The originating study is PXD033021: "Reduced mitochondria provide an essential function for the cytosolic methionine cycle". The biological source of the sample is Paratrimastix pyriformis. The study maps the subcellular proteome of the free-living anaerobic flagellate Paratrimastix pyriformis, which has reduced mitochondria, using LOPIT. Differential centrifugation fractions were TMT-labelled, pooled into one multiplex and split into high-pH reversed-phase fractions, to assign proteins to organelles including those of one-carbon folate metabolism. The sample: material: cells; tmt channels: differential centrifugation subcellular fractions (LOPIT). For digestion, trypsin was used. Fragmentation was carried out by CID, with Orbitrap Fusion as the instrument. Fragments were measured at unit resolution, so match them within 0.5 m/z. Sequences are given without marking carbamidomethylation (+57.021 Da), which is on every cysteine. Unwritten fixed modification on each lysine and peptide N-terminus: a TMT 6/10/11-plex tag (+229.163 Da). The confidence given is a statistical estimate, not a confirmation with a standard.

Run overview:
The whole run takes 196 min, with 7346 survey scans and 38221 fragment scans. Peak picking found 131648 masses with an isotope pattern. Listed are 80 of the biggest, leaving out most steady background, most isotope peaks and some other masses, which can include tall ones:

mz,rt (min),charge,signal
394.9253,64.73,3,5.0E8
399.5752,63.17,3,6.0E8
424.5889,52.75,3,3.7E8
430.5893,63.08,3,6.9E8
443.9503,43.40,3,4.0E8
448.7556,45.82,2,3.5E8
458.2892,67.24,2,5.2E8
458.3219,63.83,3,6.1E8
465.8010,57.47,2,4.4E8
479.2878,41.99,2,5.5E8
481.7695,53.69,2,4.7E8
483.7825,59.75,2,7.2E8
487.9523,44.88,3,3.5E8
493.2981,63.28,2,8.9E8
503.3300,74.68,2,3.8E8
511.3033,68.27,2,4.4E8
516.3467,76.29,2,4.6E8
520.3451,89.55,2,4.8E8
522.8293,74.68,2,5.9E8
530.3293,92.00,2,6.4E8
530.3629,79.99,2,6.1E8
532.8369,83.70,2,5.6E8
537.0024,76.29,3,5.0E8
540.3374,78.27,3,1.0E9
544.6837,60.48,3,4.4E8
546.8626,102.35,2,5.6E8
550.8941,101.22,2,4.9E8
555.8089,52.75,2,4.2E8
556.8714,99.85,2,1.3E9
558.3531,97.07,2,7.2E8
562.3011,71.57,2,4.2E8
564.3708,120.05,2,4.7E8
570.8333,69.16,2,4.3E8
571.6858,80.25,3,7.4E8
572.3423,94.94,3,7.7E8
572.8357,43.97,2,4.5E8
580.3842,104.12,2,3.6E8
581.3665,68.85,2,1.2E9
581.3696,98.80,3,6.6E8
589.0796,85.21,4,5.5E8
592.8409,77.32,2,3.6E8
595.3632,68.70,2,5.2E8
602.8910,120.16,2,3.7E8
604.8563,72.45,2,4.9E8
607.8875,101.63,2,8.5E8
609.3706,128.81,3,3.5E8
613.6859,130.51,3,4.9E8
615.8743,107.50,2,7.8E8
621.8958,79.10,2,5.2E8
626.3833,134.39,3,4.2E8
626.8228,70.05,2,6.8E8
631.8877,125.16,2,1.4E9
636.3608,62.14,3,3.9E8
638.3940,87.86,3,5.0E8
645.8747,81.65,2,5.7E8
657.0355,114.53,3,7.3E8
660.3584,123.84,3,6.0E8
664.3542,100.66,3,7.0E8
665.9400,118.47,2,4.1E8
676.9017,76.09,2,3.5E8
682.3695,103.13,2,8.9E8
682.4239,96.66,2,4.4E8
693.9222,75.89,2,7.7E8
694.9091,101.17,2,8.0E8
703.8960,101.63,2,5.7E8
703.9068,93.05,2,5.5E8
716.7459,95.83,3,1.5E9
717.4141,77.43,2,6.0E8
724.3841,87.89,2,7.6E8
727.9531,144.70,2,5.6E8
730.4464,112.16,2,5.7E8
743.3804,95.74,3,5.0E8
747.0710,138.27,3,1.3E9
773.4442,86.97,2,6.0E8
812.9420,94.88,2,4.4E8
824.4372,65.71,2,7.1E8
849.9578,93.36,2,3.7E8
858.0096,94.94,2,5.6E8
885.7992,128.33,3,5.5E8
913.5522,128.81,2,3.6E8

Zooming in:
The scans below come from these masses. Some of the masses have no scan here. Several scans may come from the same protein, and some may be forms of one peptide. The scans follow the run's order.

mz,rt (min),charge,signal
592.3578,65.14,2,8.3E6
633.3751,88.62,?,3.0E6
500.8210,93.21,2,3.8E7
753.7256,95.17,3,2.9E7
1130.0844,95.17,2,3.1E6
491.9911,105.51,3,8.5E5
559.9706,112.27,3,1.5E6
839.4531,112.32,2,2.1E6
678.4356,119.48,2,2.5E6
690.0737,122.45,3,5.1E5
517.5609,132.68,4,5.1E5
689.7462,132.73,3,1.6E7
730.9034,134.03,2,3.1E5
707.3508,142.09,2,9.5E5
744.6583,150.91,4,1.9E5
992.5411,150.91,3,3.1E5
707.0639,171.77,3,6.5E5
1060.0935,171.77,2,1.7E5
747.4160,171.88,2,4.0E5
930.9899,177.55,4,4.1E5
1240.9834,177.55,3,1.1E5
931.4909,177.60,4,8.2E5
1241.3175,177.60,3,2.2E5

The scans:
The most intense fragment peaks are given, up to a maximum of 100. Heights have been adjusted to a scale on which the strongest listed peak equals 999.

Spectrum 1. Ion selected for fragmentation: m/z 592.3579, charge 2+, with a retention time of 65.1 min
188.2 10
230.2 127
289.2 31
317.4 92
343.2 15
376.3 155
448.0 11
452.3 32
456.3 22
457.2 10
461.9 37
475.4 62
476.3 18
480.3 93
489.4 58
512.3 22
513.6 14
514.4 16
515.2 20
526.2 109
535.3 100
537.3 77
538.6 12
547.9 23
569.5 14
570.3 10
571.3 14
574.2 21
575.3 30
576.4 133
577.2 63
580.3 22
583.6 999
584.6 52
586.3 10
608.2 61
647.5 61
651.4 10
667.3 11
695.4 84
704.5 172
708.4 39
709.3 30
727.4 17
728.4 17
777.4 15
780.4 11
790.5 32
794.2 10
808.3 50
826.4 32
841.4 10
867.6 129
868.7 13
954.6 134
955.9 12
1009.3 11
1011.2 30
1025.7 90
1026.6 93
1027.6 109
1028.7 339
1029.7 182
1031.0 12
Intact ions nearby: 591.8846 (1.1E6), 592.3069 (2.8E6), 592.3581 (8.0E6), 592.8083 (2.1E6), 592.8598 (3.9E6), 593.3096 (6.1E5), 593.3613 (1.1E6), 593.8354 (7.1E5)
Putative peptide: SYGASLK (0.99)
Interpreted peaks: a(1) at 289.2; b(1) at 317.4; y(1) at 376.3; a(2) at 452.3; b(2) at 480.3; y(2) at 489.4; b(3) at 537.3; y(3) at 576.4; y(3)+i at 577.2; a(4) at 580.3; prec-18(2+) at 583.6; b(4) at 608.2; y(4) at 647.5; b(5) at 695.4; y(5) at 704.5; b(6)-18 at 790.5; b(6) at 808.3; y(6) at 867.6; y(6)+i at 868.7

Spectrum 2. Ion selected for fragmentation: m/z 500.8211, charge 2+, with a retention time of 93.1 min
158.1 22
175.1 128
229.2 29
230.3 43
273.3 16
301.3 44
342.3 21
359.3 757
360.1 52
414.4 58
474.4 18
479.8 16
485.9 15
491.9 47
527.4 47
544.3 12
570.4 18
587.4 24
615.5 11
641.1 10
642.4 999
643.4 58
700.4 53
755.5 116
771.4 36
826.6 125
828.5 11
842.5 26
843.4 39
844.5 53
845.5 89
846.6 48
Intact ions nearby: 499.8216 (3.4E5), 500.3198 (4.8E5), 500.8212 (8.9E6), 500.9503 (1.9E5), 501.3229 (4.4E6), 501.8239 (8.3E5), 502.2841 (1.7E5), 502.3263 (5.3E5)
Putative peptide: ALLDIAR (0.98)
Interpreted peaks: y(1)-17 at 158.1; y(1) at 175.1; b(1) at 301.3; y(3) at 359.3; y(3)+i at 360.1; b(2) at 414.4; prec-18(2+) at 491.9; b(3) at 527.4; y(5) at 587.4; b(4) at 642.4; b(4)+i at 643.4; y(6) at 700.4; b(5) at 755.5; b(6) at 826.6

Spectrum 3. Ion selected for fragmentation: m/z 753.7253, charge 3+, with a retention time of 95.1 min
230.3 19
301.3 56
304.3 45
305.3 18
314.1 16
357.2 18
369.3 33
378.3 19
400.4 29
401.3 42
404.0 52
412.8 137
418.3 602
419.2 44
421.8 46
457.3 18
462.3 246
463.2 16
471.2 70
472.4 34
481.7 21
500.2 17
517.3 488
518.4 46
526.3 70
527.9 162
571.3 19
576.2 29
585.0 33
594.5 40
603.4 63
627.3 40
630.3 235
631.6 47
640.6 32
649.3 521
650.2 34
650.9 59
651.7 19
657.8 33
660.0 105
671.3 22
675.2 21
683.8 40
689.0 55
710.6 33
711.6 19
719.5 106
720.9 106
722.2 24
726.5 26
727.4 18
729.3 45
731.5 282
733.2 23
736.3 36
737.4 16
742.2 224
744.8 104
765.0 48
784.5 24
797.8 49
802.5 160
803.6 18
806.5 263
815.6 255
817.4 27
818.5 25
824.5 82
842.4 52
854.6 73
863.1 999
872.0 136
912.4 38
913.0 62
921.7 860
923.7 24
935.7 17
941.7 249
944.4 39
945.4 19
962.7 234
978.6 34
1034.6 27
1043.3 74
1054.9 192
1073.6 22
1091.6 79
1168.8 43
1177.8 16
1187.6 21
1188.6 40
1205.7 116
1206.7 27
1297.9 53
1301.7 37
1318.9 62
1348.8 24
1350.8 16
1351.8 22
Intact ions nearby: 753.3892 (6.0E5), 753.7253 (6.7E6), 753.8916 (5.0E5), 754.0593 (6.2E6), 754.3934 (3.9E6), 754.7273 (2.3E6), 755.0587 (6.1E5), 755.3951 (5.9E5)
Putative peptide: APQTQSVLNECATLVNER (0.99)
Interpreted peaks: b(1) at 301.3; y(2) at 304.3; y(3)-17 at 401.3; y(3) at 418.3; y(3)+i at 419.2; y(4) at 517.3; y(4)+i at 518.4; b(3) at 526.3; b(8)(2+) at 527.9; b(9)(2+) at 585.0; y(10)(2+) at 603.4; y(5) at 630.3; b(10)(2+) at 649.3; y(11)(2+) at 660.0; y(6) at 731.5; b(12)(2+) at 765.0; y(7)-18 at 784.5; y(7) at 802.5; y(7)+i at 803.6; b(13)-18(2+) at 806.5; b(13)(2+) at 815.6; b(6)-18 at 824.5; b(14)-18(2+) at 863.1; b(14)(2+) at 872.0; b(15)(2+) at 921.7; b(7) at 941.7; y(8) at 962.7; b(16)(2+) at 978.6; b(8) at 1054.9; y(9)-18 at 1073.6; y(9) at 1091.6; b(9) at 1168.8; y(10)-18 at 1187.6; y(10)-17 at 1188.6; y(10) at 1205.7; y(10)+i at 1206.7; b(10) at 1297.9; y(11)-17 at 1301.7; y(11) at 1318.9

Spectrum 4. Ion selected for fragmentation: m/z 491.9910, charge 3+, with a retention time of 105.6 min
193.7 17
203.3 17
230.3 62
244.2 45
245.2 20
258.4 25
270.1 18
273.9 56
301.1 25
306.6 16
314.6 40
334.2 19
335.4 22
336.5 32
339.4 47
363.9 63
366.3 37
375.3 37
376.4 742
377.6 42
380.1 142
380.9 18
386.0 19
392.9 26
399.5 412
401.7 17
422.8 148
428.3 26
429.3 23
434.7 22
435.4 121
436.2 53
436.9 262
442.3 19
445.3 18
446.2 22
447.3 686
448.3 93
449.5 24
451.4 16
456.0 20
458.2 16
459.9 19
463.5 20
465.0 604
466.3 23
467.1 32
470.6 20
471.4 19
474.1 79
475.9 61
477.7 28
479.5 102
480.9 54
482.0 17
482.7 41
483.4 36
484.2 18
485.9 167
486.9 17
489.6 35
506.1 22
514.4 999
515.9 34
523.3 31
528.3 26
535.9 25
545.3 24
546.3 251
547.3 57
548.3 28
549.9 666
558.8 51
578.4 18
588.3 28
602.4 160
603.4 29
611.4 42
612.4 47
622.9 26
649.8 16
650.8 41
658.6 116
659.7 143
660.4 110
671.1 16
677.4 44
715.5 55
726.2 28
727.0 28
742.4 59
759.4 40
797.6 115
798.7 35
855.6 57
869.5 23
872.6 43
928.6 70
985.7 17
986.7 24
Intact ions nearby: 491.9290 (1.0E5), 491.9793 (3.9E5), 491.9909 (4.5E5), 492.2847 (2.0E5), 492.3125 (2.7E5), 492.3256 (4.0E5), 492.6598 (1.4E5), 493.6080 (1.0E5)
Putative peptide: RELMLLIK (0.85)
Interpreted peaks: y(1) at 376.4; y(1)+i at 377.6; b(4)(2+) at 380.1; b(5)(2+) at 436.9; b(7)(2+) at 549.9; y(3) at 602.4; y(3)+i at 603.4; y(4) at 715.5; b(4) at 759.4; b(5) at 872.6

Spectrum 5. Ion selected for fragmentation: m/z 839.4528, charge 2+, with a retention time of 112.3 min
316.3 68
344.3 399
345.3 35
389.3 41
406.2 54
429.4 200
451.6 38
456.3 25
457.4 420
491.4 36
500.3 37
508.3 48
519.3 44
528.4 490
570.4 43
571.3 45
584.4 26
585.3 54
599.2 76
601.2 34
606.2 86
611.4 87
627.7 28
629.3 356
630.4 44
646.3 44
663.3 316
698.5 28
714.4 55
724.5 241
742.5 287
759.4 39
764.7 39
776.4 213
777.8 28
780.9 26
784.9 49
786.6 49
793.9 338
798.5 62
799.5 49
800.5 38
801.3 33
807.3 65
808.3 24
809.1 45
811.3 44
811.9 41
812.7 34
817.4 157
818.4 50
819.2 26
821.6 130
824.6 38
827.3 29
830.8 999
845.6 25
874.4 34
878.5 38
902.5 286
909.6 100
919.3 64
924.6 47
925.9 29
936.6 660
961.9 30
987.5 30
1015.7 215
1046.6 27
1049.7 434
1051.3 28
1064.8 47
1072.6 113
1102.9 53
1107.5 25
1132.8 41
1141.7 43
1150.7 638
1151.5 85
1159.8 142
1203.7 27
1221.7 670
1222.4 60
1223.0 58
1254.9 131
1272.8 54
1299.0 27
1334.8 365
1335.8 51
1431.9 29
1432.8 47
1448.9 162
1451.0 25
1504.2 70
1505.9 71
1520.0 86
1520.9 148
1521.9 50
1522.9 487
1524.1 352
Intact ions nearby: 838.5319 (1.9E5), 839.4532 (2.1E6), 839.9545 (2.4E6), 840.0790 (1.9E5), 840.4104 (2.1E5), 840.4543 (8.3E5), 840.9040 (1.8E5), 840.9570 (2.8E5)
Putative peptide: NLATICLGSLCAR (0.99)
Interpreted peaks: a(1) at 316.3; b(1) at 344.3; y(3) at 406.2; a(2) at 429.4; b(2) at 457.4; y(4) at 519.3; b(3) at 528.4; y(5) at 606.2; b(4)-18 or y(11)(2+) at 611.4; b(4) at 629.3; b(4)+i at 630.4; y(6) at 663.3; b(5)-18 at 724.5; b(5) at 742.5; y(7) at 776.4; prec-18(2+) at 830.8; b(6) at 902.5; y(8) at 936.6; b(7) at 1015.7; y(9) at 1049.7; b(8) at 1072.6; b(9)-18 at 1141.7; y(10) at 1150.7; y(10)+i at 1151.5; b(9) at 1159.8; y(11)-18 at 1203.7; y(11) at 1221.7; b(10)-18 at 1254.9; b(10) at 1272.8; y(12) at 1334.8; y(12)+i at 1335.8; b(11) at 1432.8

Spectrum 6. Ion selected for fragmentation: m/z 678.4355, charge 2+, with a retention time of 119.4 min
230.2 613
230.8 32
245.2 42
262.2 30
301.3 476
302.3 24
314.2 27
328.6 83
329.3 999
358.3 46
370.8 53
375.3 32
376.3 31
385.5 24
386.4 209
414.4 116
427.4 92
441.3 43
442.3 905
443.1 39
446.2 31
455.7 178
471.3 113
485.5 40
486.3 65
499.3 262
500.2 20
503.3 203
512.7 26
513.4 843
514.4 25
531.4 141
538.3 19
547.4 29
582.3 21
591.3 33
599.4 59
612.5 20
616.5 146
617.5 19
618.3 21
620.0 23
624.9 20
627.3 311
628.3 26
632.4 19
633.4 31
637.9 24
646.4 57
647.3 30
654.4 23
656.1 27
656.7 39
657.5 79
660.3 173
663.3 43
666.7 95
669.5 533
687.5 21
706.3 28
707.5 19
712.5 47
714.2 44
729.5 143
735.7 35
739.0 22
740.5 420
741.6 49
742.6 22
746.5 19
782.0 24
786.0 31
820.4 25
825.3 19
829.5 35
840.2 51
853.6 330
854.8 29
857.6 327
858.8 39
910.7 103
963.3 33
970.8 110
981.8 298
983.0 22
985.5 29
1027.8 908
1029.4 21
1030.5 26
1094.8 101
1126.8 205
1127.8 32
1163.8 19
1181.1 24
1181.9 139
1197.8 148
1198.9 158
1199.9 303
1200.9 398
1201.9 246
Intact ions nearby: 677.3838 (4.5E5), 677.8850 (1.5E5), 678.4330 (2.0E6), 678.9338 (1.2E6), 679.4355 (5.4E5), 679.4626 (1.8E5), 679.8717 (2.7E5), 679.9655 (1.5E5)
Putative peptide: VGIQLIGAISR (0.99)
Interpreted peaks: y(2)-17 at 245.2; y(2) at 262.2; a(1) at 301.3; b(1) at 329.3; y(3) at 375.3; b(2) at 386.4; y(4) at 446.2; a(3) at 471.3; y(5)-17 at 486.3; b(3) at 499.3; b(3)+i at 500.2; y(5) at 503.3; y(6) at 616.5; y(6)+i at 617.5; b(4) at 627.3; b(4)+i at 628.3; prec-18(2+) at 669.5; y(7) at 729.5; b(5) at 740.5; b(5)+i at 741.6; b(6) at 853.6; y(8) at 857.6; y(8)+i at 858.8; b(7) at 910.7; y(9) at 970.8; b(8) at 981.8; y(10) at 1027.8; b(9) at 1094.8; b(10)-18 at 1163.8; b(10) at 1181.9

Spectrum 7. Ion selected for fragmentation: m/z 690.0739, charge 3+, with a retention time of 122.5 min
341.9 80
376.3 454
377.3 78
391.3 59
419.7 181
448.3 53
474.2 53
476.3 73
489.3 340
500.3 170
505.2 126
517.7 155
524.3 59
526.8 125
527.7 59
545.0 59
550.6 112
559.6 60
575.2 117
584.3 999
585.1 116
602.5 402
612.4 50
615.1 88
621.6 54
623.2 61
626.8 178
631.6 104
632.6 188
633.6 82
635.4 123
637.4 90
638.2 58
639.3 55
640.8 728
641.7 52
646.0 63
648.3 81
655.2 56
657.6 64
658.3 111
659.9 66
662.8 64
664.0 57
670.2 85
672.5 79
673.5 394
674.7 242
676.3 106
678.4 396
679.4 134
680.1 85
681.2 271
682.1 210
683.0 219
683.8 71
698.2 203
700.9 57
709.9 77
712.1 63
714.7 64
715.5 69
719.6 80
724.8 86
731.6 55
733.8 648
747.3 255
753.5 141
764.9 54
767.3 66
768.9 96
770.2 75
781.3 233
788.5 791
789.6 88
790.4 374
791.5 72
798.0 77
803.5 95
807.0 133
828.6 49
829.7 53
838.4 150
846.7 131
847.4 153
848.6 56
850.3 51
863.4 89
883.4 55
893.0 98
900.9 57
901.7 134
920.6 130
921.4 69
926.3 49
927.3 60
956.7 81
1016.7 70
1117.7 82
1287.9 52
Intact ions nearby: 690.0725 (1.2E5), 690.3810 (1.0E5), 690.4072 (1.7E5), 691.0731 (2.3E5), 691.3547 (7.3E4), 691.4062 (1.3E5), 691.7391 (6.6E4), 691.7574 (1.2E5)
Putative peptide: DISHVGLTDLN(+0.98)ALLK (0.98)
Interpreted peaks: b(4)(2+) at 341.9; y(1) at 376.3; y(1)+i at 377.3; b(5)(2+) at 391.3; b(6)(2+) at 419.7; b(7)(2+) at 476.3; y(2) at 489.3; b(8)(2+) at 526.8; b(9)(2+) at 584.3; y(3) at 602.5; b(10)(2+) at 640.8; y(4) at 673.5; b(11)(2+) at 698.2; b(12)(2+) at 733.8; a(5) or y(12)-18(2+) at 753.5; b(5) or b(13)-18(2+) at 781.3; y(5) at 788.5; y(5)+i at 789.6; b(13)(2+) at 790.4; b(6) at 838.4; y(6) at 901.7; y(7) at 1016.7; y(8) at 1117.7

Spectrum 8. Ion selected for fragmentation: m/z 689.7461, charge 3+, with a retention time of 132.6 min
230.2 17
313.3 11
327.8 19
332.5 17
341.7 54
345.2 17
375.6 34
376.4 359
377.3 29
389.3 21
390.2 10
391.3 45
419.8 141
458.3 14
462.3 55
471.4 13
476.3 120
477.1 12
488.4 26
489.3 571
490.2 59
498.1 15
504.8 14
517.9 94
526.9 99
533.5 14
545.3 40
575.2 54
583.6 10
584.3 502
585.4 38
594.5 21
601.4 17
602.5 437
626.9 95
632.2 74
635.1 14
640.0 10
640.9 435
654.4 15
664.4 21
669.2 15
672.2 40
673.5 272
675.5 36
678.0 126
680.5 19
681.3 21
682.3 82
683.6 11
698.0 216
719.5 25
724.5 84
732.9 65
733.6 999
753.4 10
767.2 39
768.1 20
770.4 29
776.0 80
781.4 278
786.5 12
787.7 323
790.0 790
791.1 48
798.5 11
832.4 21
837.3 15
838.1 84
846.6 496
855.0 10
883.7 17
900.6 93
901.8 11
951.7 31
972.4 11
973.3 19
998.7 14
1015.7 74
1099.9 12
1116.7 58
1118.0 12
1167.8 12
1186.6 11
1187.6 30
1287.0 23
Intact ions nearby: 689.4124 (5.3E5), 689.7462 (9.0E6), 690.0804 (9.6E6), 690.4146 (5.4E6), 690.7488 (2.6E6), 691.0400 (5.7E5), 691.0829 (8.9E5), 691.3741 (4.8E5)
Against scan 7, the neutral mass is about 0.98 Da lighter. The peaks in common include scan 7's b(10)(2+), b(11)(2+), b(12)(2+), b(13)(2+), y(1), y(2), y(3) and y(4).
Putative peptide: DISHVGLTDLNALLK (0.99)
Interpreted peaks: b(4)(2+) at 341.7; y(1) at 376.4; y(1)+i at 377.3; b(5)(2+) at 391.3; b(6)(2+) at 419.8; b(7)(2+) at 476.3; y(2) at 489.3; y(2)+i at 490.2; b(8)-18(2+) at 517.9; b(8)(2+) at 526.9; b(3) at 545.3; b(9)(2+) at 584.3; y(3) at 602.5; b(10)(2+) at 640.9; b(4)-18 at 664.4; y(4) at 673.5; b(4) at 682.3; b(11)(2+) at 698.0; b(12)-18(2+) at 724.5; b(12)(2+) at 733.6; y(5)-17 at 770.4; b(5) at 781.4; y(5) at 787.7; b(13)(2+) at 790.0; b(14)(2+) at 846.6; y(6) at 900.6; y(6)+i at 901.8; b(7) at 951.7; y(7) at 1015.7; y(8) at 1116.7; y(10) at 1287.0

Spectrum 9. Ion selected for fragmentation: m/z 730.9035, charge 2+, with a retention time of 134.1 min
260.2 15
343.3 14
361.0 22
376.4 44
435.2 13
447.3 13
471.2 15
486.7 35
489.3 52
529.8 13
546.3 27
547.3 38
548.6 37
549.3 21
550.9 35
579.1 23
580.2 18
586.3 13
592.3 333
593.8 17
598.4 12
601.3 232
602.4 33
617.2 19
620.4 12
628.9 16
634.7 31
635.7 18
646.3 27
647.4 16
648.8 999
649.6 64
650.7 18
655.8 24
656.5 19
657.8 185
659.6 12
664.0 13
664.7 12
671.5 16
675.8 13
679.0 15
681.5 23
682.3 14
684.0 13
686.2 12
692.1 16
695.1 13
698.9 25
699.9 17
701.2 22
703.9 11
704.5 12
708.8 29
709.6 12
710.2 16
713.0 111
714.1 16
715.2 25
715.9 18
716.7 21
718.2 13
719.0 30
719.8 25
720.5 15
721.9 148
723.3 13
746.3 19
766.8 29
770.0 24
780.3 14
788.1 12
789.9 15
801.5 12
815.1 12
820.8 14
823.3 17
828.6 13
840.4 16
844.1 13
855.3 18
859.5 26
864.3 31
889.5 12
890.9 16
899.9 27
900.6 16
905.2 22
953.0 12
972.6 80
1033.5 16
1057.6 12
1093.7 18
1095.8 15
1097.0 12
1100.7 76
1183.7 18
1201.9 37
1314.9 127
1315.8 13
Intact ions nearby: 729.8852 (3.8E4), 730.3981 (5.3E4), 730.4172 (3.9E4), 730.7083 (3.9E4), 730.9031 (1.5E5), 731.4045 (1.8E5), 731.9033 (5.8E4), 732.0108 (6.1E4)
Putative peptide: IQDCLIQTLQ (0.90)
Interpreted peaks: y(4) at 489.3; prec-18(2+) at 721.9; b(5) at 859.5; b(6) at 972.6; b(8) at 1201.9; b(9) at 1314.9; b(9)+i at 1315.8

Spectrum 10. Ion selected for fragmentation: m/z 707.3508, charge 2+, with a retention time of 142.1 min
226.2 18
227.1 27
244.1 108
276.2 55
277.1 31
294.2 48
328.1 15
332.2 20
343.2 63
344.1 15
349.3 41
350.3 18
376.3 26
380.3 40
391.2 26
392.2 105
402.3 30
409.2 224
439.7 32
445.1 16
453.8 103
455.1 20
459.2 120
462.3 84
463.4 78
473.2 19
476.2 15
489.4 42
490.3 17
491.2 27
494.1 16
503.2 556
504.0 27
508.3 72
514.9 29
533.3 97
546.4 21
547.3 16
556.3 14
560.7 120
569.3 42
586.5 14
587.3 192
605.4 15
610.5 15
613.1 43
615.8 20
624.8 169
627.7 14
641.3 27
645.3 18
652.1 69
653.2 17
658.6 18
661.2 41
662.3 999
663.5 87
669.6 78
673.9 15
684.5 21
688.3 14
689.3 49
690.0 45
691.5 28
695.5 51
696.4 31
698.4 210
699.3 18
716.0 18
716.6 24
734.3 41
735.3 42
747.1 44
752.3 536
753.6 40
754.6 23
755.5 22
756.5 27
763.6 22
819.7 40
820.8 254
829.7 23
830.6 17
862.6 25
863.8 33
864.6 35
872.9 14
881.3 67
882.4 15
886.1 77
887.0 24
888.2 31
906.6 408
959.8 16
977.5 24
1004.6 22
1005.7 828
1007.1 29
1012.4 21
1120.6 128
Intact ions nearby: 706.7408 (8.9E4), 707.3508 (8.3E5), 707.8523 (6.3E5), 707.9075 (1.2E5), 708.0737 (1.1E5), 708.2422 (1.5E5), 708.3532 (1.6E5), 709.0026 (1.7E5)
Putative peptide: TAMEPFVDQF (0.99)
Interpreted peaks: y(2)-18 at 276.2; y(2) at 294.2; y(3)-18 at 391.2; y(3)-17 at 392.2; b(2) at 402.3; y(3) at 409.2; y(4)-17 at 491.2; y(4) at 508.3; b(3) at 533.3; b(4) at 662.3; b(4)+i at 663.5; prec-18(2+) at 698.4; y(6)-18 at 734.3; y(6) at 752.3; y(7) at 881.3; y(7)+i at 882.4; b(6) at 906.6; b(7) at 1005.7; y(8) at 1012.4; b(8) at 1120.6

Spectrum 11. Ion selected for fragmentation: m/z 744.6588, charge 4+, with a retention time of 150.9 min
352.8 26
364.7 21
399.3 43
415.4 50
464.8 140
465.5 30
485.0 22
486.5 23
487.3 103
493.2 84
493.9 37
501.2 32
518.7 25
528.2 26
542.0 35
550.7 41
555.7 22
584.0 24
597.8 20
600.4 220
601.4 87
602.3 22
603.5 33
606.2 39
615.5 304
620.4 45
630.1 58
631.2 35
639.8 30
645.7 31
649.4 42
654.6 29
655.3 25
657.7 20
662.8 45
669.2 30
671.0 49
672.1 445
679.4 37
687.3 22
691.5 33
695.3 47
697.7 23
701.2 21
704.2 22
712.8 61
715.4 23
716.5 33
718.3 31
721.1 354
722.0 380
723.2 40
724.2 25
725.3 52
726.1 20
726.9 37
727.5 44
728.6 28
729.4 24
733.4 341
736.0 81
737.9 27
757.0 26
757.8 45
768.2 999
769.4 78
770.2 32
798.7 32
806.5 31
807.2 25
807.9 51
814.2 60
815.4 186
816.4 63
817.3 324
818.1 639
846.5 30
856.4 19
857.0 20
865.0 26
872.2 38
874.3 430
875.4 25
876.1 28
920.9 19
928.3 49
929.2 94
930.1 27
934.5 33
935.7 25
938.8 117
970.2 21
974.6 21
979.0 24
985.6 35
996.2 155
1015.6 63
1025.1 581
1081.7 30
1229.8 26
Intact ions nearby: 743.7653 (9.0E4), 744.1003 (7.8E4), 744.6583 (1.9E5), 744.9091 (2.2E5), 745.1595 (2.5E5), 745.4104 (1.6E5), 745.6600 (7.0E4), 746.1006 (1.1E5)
Putative peptide: GTVISQLGDELVPEVHACLPTLLER (0.99)
Interpreted peaks: b(7)(2+) at 464.8; b(3) at 487.3; b(8)(2+) at 493.2; b(4) at 600.4; b(4)+i at 601.4; b(10)(2+) at 615.5; b(11)(2+) at 672.1; b(5) at 687.3; y(19)(3+) or b(12)(2+) at 721.1; y(13)(2+) at 768.2; b(6) at 815.4; b(6)+i at 816.4; y(14)(2+) at 817.3; y(15)(2+) at 874.3; y(16)(2+) at 938.8; b(8) at 985.6; y(17)(2+) at 996.2

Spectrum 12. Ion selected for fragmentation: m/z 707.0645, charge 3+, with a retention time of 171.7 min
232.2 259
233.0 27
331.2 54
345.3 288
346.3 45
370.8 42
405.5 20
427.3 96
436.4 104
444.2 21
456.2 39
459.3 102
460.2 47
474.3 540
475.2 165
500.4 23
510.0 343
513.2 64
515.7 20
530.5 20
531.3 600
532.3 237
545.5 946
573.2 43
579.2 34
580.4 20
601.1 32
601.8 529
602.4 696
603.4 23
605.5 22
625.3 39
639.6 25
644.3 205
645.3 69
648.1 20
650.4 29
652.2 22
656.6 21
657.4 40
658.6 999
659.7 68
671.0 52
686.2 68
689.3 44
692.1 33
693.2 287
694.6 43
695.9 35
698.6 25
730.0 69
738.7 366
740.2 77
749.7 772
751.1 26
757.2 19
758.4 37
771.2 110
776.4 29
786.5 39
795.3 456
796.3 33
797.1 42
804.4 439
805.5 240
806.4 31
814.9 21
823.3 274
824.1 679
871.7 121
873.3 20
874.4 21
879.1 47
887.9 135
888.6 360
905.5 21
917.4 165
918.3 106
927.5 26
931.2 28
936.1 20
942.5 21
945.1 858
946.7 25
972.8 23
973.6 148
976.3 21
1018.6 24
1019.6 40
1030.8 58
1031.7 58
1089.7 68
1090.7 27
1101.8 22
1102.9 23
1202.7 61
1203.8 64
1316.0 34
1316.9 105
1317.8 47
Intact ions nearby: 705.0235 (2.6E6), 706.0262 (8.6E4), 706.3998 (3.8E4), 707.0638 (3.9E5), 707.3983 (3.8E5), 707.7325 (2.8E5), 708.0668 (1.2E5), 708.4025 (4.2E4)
Putative peptide: ASAPTTLFALLCLGEIGR (0.99)
Interpreted peaks: y(2) at 232.2; y(3) at 345.3; b(7)(2+) at 436.4; b(3) or y(8)(2+) at 459.3; y(4) at 474.3; y(4)+i at 475.2; b(8)(2+) at 510.0; y(5)-18 at 513.2; y(5) at 531.3; y(5)+i at 532.3; b(9)(2+) at 545.5; b(10)(2+) at 601.8; y(6) at 644.3; y(6)+i at 645.3; b(5) at 657.4; b(11)(2+) at 658.6; b(12)(2+) at 738.7; b(6) at 758.4; b(13)(2+) at 795.3; y(7) at 804.4; y(7)+i at 805.5; b(14)(2+) at 823.3; b(7) at 871.7; b(15)(2+) at 887.9; y(8) at 917.4; y(8)+i at 918.3; b(8) at 1018.6; b(9) at 1089.7; b(9)+i at 1090.7; b(10) at 1202.7

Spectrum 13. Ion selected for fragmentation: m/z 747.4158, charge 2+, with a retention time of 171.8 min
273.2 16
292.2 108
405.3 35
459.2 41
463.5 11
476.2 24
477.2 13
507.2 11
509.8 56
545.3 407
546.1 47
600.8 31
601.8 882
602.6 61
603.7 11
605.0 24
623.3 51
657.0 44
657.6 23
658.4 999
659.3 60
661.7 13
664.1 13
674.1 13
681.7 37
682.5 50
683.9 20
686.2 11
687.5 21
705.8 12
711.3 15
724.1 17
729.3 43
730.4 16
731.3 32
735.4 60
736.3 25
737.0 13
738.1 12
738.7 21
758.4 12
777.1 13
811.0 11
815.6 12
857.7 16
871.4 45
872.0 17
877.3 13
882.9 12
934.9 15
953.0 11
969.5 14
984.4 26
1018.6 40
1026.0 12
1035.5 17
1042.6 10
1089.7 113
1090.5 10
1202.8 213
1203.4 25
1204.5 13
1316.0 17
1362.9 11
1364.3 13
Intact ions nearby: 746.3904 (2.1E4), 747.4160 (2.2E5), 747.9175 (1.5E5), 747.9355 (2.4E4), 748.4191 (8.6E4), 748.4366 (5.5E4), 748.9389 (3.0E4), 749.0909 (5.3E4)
Relative to scan 12, this peptide measures about 625.35 Da lighter. The peaks in common include that scan's b(5), b(7), b(8), b(9) and b(10). Moved by the same mass: scan 12's y(8) to 292.2 (y(2) here).
Putative peptide: ASAPTTLFALLC (0.90)
Interpreted peaks: y(2) at 292.2; y(3) at 405.3; b(3) at 459.2; y(4) at 476.2; y(5) at 623.3; b(5) at 657.6; b(7) at 871.4; b(8) at 1018.6; b(9) at 1089.7; b(10) at 1202.8

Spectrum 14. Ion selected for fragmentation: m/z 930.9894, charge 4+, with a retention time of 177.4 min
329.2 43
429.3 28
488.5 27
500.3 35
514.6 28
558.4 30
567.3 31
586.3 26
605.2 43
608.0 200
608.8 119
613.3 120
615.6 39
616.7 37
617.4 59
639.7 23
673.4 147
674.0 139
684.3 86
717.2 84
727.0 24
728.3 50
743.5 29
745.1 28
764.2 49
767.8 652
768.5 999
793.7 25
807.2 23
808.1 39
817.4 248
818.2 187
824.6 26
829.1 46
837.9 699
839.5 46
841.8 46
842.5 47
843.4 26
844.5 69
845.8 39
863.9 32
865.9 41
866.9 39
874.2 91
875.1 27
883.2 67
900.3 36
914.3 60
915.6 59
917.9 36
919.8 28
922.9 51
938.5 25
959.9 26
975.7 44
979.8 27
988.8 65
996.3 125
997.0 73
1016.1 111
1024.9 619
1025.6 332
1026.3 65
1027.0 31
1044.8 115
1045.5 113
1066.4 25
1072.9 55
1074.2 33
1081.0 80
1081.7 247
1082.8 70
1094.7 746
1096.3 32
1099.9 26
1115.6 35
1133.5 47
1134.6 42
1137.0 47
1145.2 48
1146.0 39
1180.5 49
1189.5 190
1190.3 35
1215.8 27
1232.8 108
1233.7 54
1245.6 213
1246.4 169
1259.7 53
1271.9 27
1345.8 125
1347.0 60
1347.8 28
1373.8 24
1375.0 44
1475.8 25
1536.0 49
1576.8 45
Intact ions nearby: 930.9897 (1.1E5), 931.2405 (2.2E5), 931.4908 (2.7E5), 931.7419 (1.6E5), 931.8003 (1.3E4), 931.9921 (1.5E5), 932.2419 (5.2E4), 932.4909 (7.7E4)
Relative to scan 11, this peptide measures about 745.32 Da heavier. The peaks in common include that scan's y(13)(2+), y(14)(2+), y(15)(2+), y(16)(2+) and y(17)(2+). Shifted by that mass, divided by the ion's charge: that scan's b(3) to 1232.8 (b(10) here), b(4) to 1345.8 (b(11) here), b(7)(2+) to 837.9 (b(14)(2+) here), b(11)(2+) to 1044.8 (b(18)(2+) here).
Putative peptide: QAAIACMGTVISQLGDELVPEVHACLPTLLER (0.99)
Interpreted peaks: b(2) at 429.3; b(3) at 500.3; b(4) at 613.3; b(11)(2+) at 673.4; b(5) at 684.3; b(12)(2+) at 717.2; y(6) at 728.3; y(13)(2+) at 767.8; y(14)(2+) at 817.4; b(14)(2+) at 837.9; b(6) at 844.5; y(15)(2+) at 874.2; y(16)(2+) at 938.5; y(17)(2+) at 996.3; y(18)(2+) at 1024.9; b(18)(2+) at 1044.8; y(19)(2+) at 1081.0; b(9)-18 at 1115.6; b(9) at 1133.5; b(9)+i at 1134.6; y(20)(2+) at 1145.2; b(10) at 1232.8; b(10)+i at 1233.7; y(22)(2+) at 1245.6; b(11) at 1345.8; y(25)(2+) at 1373.8

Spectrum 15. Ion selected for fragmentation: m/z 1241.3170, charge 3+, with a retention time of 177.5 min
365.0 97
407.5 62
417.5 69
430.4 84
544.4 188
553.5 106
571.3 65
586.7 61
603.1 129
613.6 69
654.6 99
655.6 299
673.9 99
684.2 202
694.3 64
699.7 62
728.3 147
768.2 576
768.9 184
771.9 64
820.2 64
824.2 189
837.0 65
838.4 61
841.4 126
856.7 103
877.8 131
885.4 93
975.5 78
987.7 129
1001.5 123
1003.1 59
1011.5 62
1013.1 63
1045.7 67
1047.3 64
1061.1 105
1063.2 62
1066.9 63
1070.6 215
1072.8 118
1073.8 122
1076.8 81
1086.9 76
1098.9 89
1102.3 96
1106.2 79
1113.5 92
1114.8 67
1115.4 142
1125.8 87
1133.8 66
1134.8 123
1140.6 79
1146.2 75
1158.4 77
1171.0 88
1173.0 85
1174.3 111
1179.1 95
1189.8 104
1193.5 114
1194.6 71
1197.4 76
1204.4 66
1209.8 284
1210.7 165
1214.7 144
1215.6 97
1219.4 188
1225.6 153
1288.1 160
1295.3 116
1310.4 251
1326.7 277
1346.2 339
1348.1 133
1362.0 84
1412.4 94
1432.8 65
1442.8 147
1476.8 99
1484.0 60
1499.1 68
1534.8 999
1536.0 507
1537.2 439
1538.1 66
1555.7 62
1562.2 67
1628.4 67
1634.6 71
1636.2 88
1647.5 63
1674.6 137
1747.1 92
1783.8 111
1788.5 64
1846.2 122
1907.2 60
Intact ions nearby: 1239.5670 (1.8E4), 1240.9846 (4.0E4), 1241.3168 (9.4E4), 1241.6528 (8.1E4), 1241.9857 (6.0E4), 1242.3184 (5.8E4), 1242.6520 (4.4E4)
Putative peptide: QAAIACMGTVISQLGDELVPEVHACLPTLLER selected as M+1 (0.90)
Interpreted peaks: y(6)(2+) at 365.0; y(6) at 728.3; y(13)(2+) at 768.2; y(7) at 841.4; b(7) at 975.5; y(8) at 1001.5; y(10) at 1209.8; y(10)+i at 1210.7; b(10)-18 at 1214.7; b(10)-18+i at 1215.6; b(12) at 1432.8; y(13) at 1534.8; y(13)+i at 1536.0; y(15) at 1747.1

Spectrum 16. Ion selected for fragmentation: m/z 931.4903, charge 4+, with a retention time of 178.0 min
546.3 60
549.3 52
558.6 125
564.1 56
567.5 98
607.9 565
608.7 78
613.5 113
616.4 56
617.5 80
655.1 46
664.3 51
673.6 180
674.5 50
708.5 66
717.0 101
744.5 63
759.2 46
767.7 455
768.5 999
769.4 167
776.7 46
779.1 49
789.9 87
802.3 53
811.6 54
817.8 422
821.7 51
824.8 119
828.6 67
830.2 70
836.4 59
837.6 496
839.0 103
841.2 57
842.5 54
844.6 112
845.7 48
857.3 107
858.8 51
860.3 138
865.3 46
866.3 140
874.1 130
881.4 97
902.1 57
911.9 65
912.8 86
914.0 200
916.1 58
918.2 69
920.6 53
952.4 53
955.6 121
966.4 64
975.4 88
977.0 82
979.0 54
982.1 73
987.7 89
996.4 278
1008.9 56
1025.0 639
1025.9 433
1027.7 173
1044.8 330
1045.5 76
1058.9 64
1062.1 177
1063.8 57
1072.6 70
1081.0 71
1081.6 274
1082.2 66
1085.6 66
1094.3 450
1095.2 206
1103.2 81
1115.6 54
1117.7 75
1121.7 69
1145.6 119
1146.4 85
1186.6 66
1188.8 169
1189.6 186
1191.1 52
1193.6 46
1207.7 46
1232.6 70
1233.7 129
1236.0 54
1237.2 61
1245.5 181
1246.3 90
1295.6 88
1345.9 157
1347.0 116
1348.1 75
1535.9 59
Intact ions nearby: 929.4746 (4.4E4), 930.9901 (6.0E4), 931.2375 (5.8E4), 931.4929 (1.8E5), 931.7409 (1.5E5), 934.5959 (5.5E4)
Putative peptide: QAAIACMGTVISQLGDELVPEVHACLPTLLER selected as M+2 (0.75)
Interpreted peaks: b(9)(2+) at 567.5; b(4) at 613.5; y(14)(2+) at 817.8; b(14)(2+) at 837.6; b(6) at 844.6; b(6)+i at 845.7; y(15)(2+) at 874.1; b(7) at 975.4; y(17)(2+) at 996.4; y(18)(2+) at 1025.0; b(18)(2+) at 1044.8; y(9) at 1072.6; b(19)(2+) at 1094.3; b(9)-18 at 1115.6; y(21)(2+) at 1188.8; b(10) at 1232.6; y(22)(2+) at 1245.5

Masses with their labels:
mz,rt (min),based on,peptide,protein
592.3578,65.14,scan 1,SYGASLK,Cullin-associated NEDD8-dissociated protein 1 (A0ABQ8UUC3)
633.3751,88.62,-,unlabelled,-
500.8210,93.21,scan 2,ALLDIAR,Cullin-associated NEDD8-dissociated protein 1 (A0ABQ8UUC3)
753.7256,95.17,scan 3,APQTQSVLNECATLVNER,Cullin-associated NEDD8-dissociated protein 1 (A0ABQ8UUC3)
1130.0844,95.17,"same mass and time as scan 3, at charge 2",APQTQSVLNECATLVNER,Cullin-associated NEDD8-dissociated protein 1 (A0ABQ8UUC3)
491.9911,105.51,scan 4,RELMLLIK,Cullin-associated NEDD8-dissociated protein 1 (A0ABQ8UUC3)
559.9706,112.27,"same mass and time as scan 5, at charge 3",NLATICLGSLCAR,Cullin-associated NEDD8-dissociated protein 1 (A0ABQ8UUC3)
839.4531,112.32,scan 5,NLATICLGSLCAR,Cullin-associated NEDD8-dissociated protein 1 (A0ABQ8UUC3)
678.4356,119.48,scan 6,VGIQLIGAISR,Cullin-associated NEDD8-dissociated protein 1 (A0ABQ8UUC3)
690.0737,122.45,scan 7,DISHVGLTDLN(+0.98)ALLK,Cullin-associated NEDD8-dissociated protein 1 (A0ABQ8UUC3)
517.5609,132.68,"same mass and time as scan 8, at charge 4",DISHVGLTDLNALLK,Cullin-associated NEDD8-dissociated protein 1 (A0ABQ8UUC3)
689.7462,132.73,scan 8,DISHVGLTDLNALLK,Cullin-associated NEDD8-dissociated protein 1 (A0ABQ8UUC3)
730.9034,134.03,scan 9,IQDCLIQTLQ,Cullin-associated NEDD8-dissociated protein 1 (A0ABQ8UUC3)
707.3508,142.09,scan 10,TAMEPFVDQF,Cullin-associated NEDD8-dissociated protein 1 (A0ABQ8UUC3)
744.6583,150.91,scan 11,GTVISQLGDELVPEVHACLPTLLER,Cullin-associated NEDD8-dissociated protein 1 (A0ABQ8UUC3)
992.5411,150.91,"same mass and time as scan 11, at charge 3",GTVISQLGDELVPEVHACLPTLLER,Cullin-associated NEDD8-dissociated protein 1 (A0ABQ8UUC3)
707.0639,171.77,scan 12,ASAPTTLFALLCLGEIGR,Cullin-associated NEDD8-dissociated protein 1 (A0ABQ8UUC3)
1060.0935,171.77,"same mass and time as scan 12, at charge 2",ASAPTTLFALLCLGEIGR,Cullin-associated NEDD8-dissociated protein 1 (A0ABQ8UUC3)
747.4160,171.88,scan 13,ASAPTTLFALLC,Cullin-associated NEDD8-dissociated protein 1 (A0ABQ8UUC3)
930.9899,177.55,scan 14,QAAIACMGTVISQLGDELVPEVHACLPTLLER,Cullin-associated NEDD8-dissociated protein 1 (A0ABQ8UUC3)
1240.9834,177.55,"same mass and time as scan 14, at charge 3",QAAIACMGTVISQLGDELVPEVHACLPTLLER,Cullin-associated NEDD8-dissociated protein 1 (A0ABQ8UUC3)
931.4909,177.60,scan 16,QAAIACMGTVISQLGDELVPEVHACLPTLLER selected as M+2 (uncertain),"Cullin-associated NEDD8-dissociated protein 1 (A0ABQ8UUC3), if the peptide is right"
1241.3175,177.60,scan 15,QAAIACMGTVISQLGDELVPEVHACLPTLLER selected as M+1,Cullin-associated NEDD8-dissociated protein 1 (A0ABQ8UUC3)

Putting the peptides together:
- Scans 1, 2, 3, 4, 5, 6, 7, 8, 9, 10, 11, 12, 13, 14 and 15: 13 peptides of Cullin-associated NEDD8-dissociated protein 1 (PAPYR_1660, A0ABQ8UUC3). These scans cover residues 25-39, 70-82, 173-182, 230-240, 589-620, 633-639, 753-777, 894-911, 993-1002 and 1095-1102 of its 1309 residues. Scan 16 may belong here too.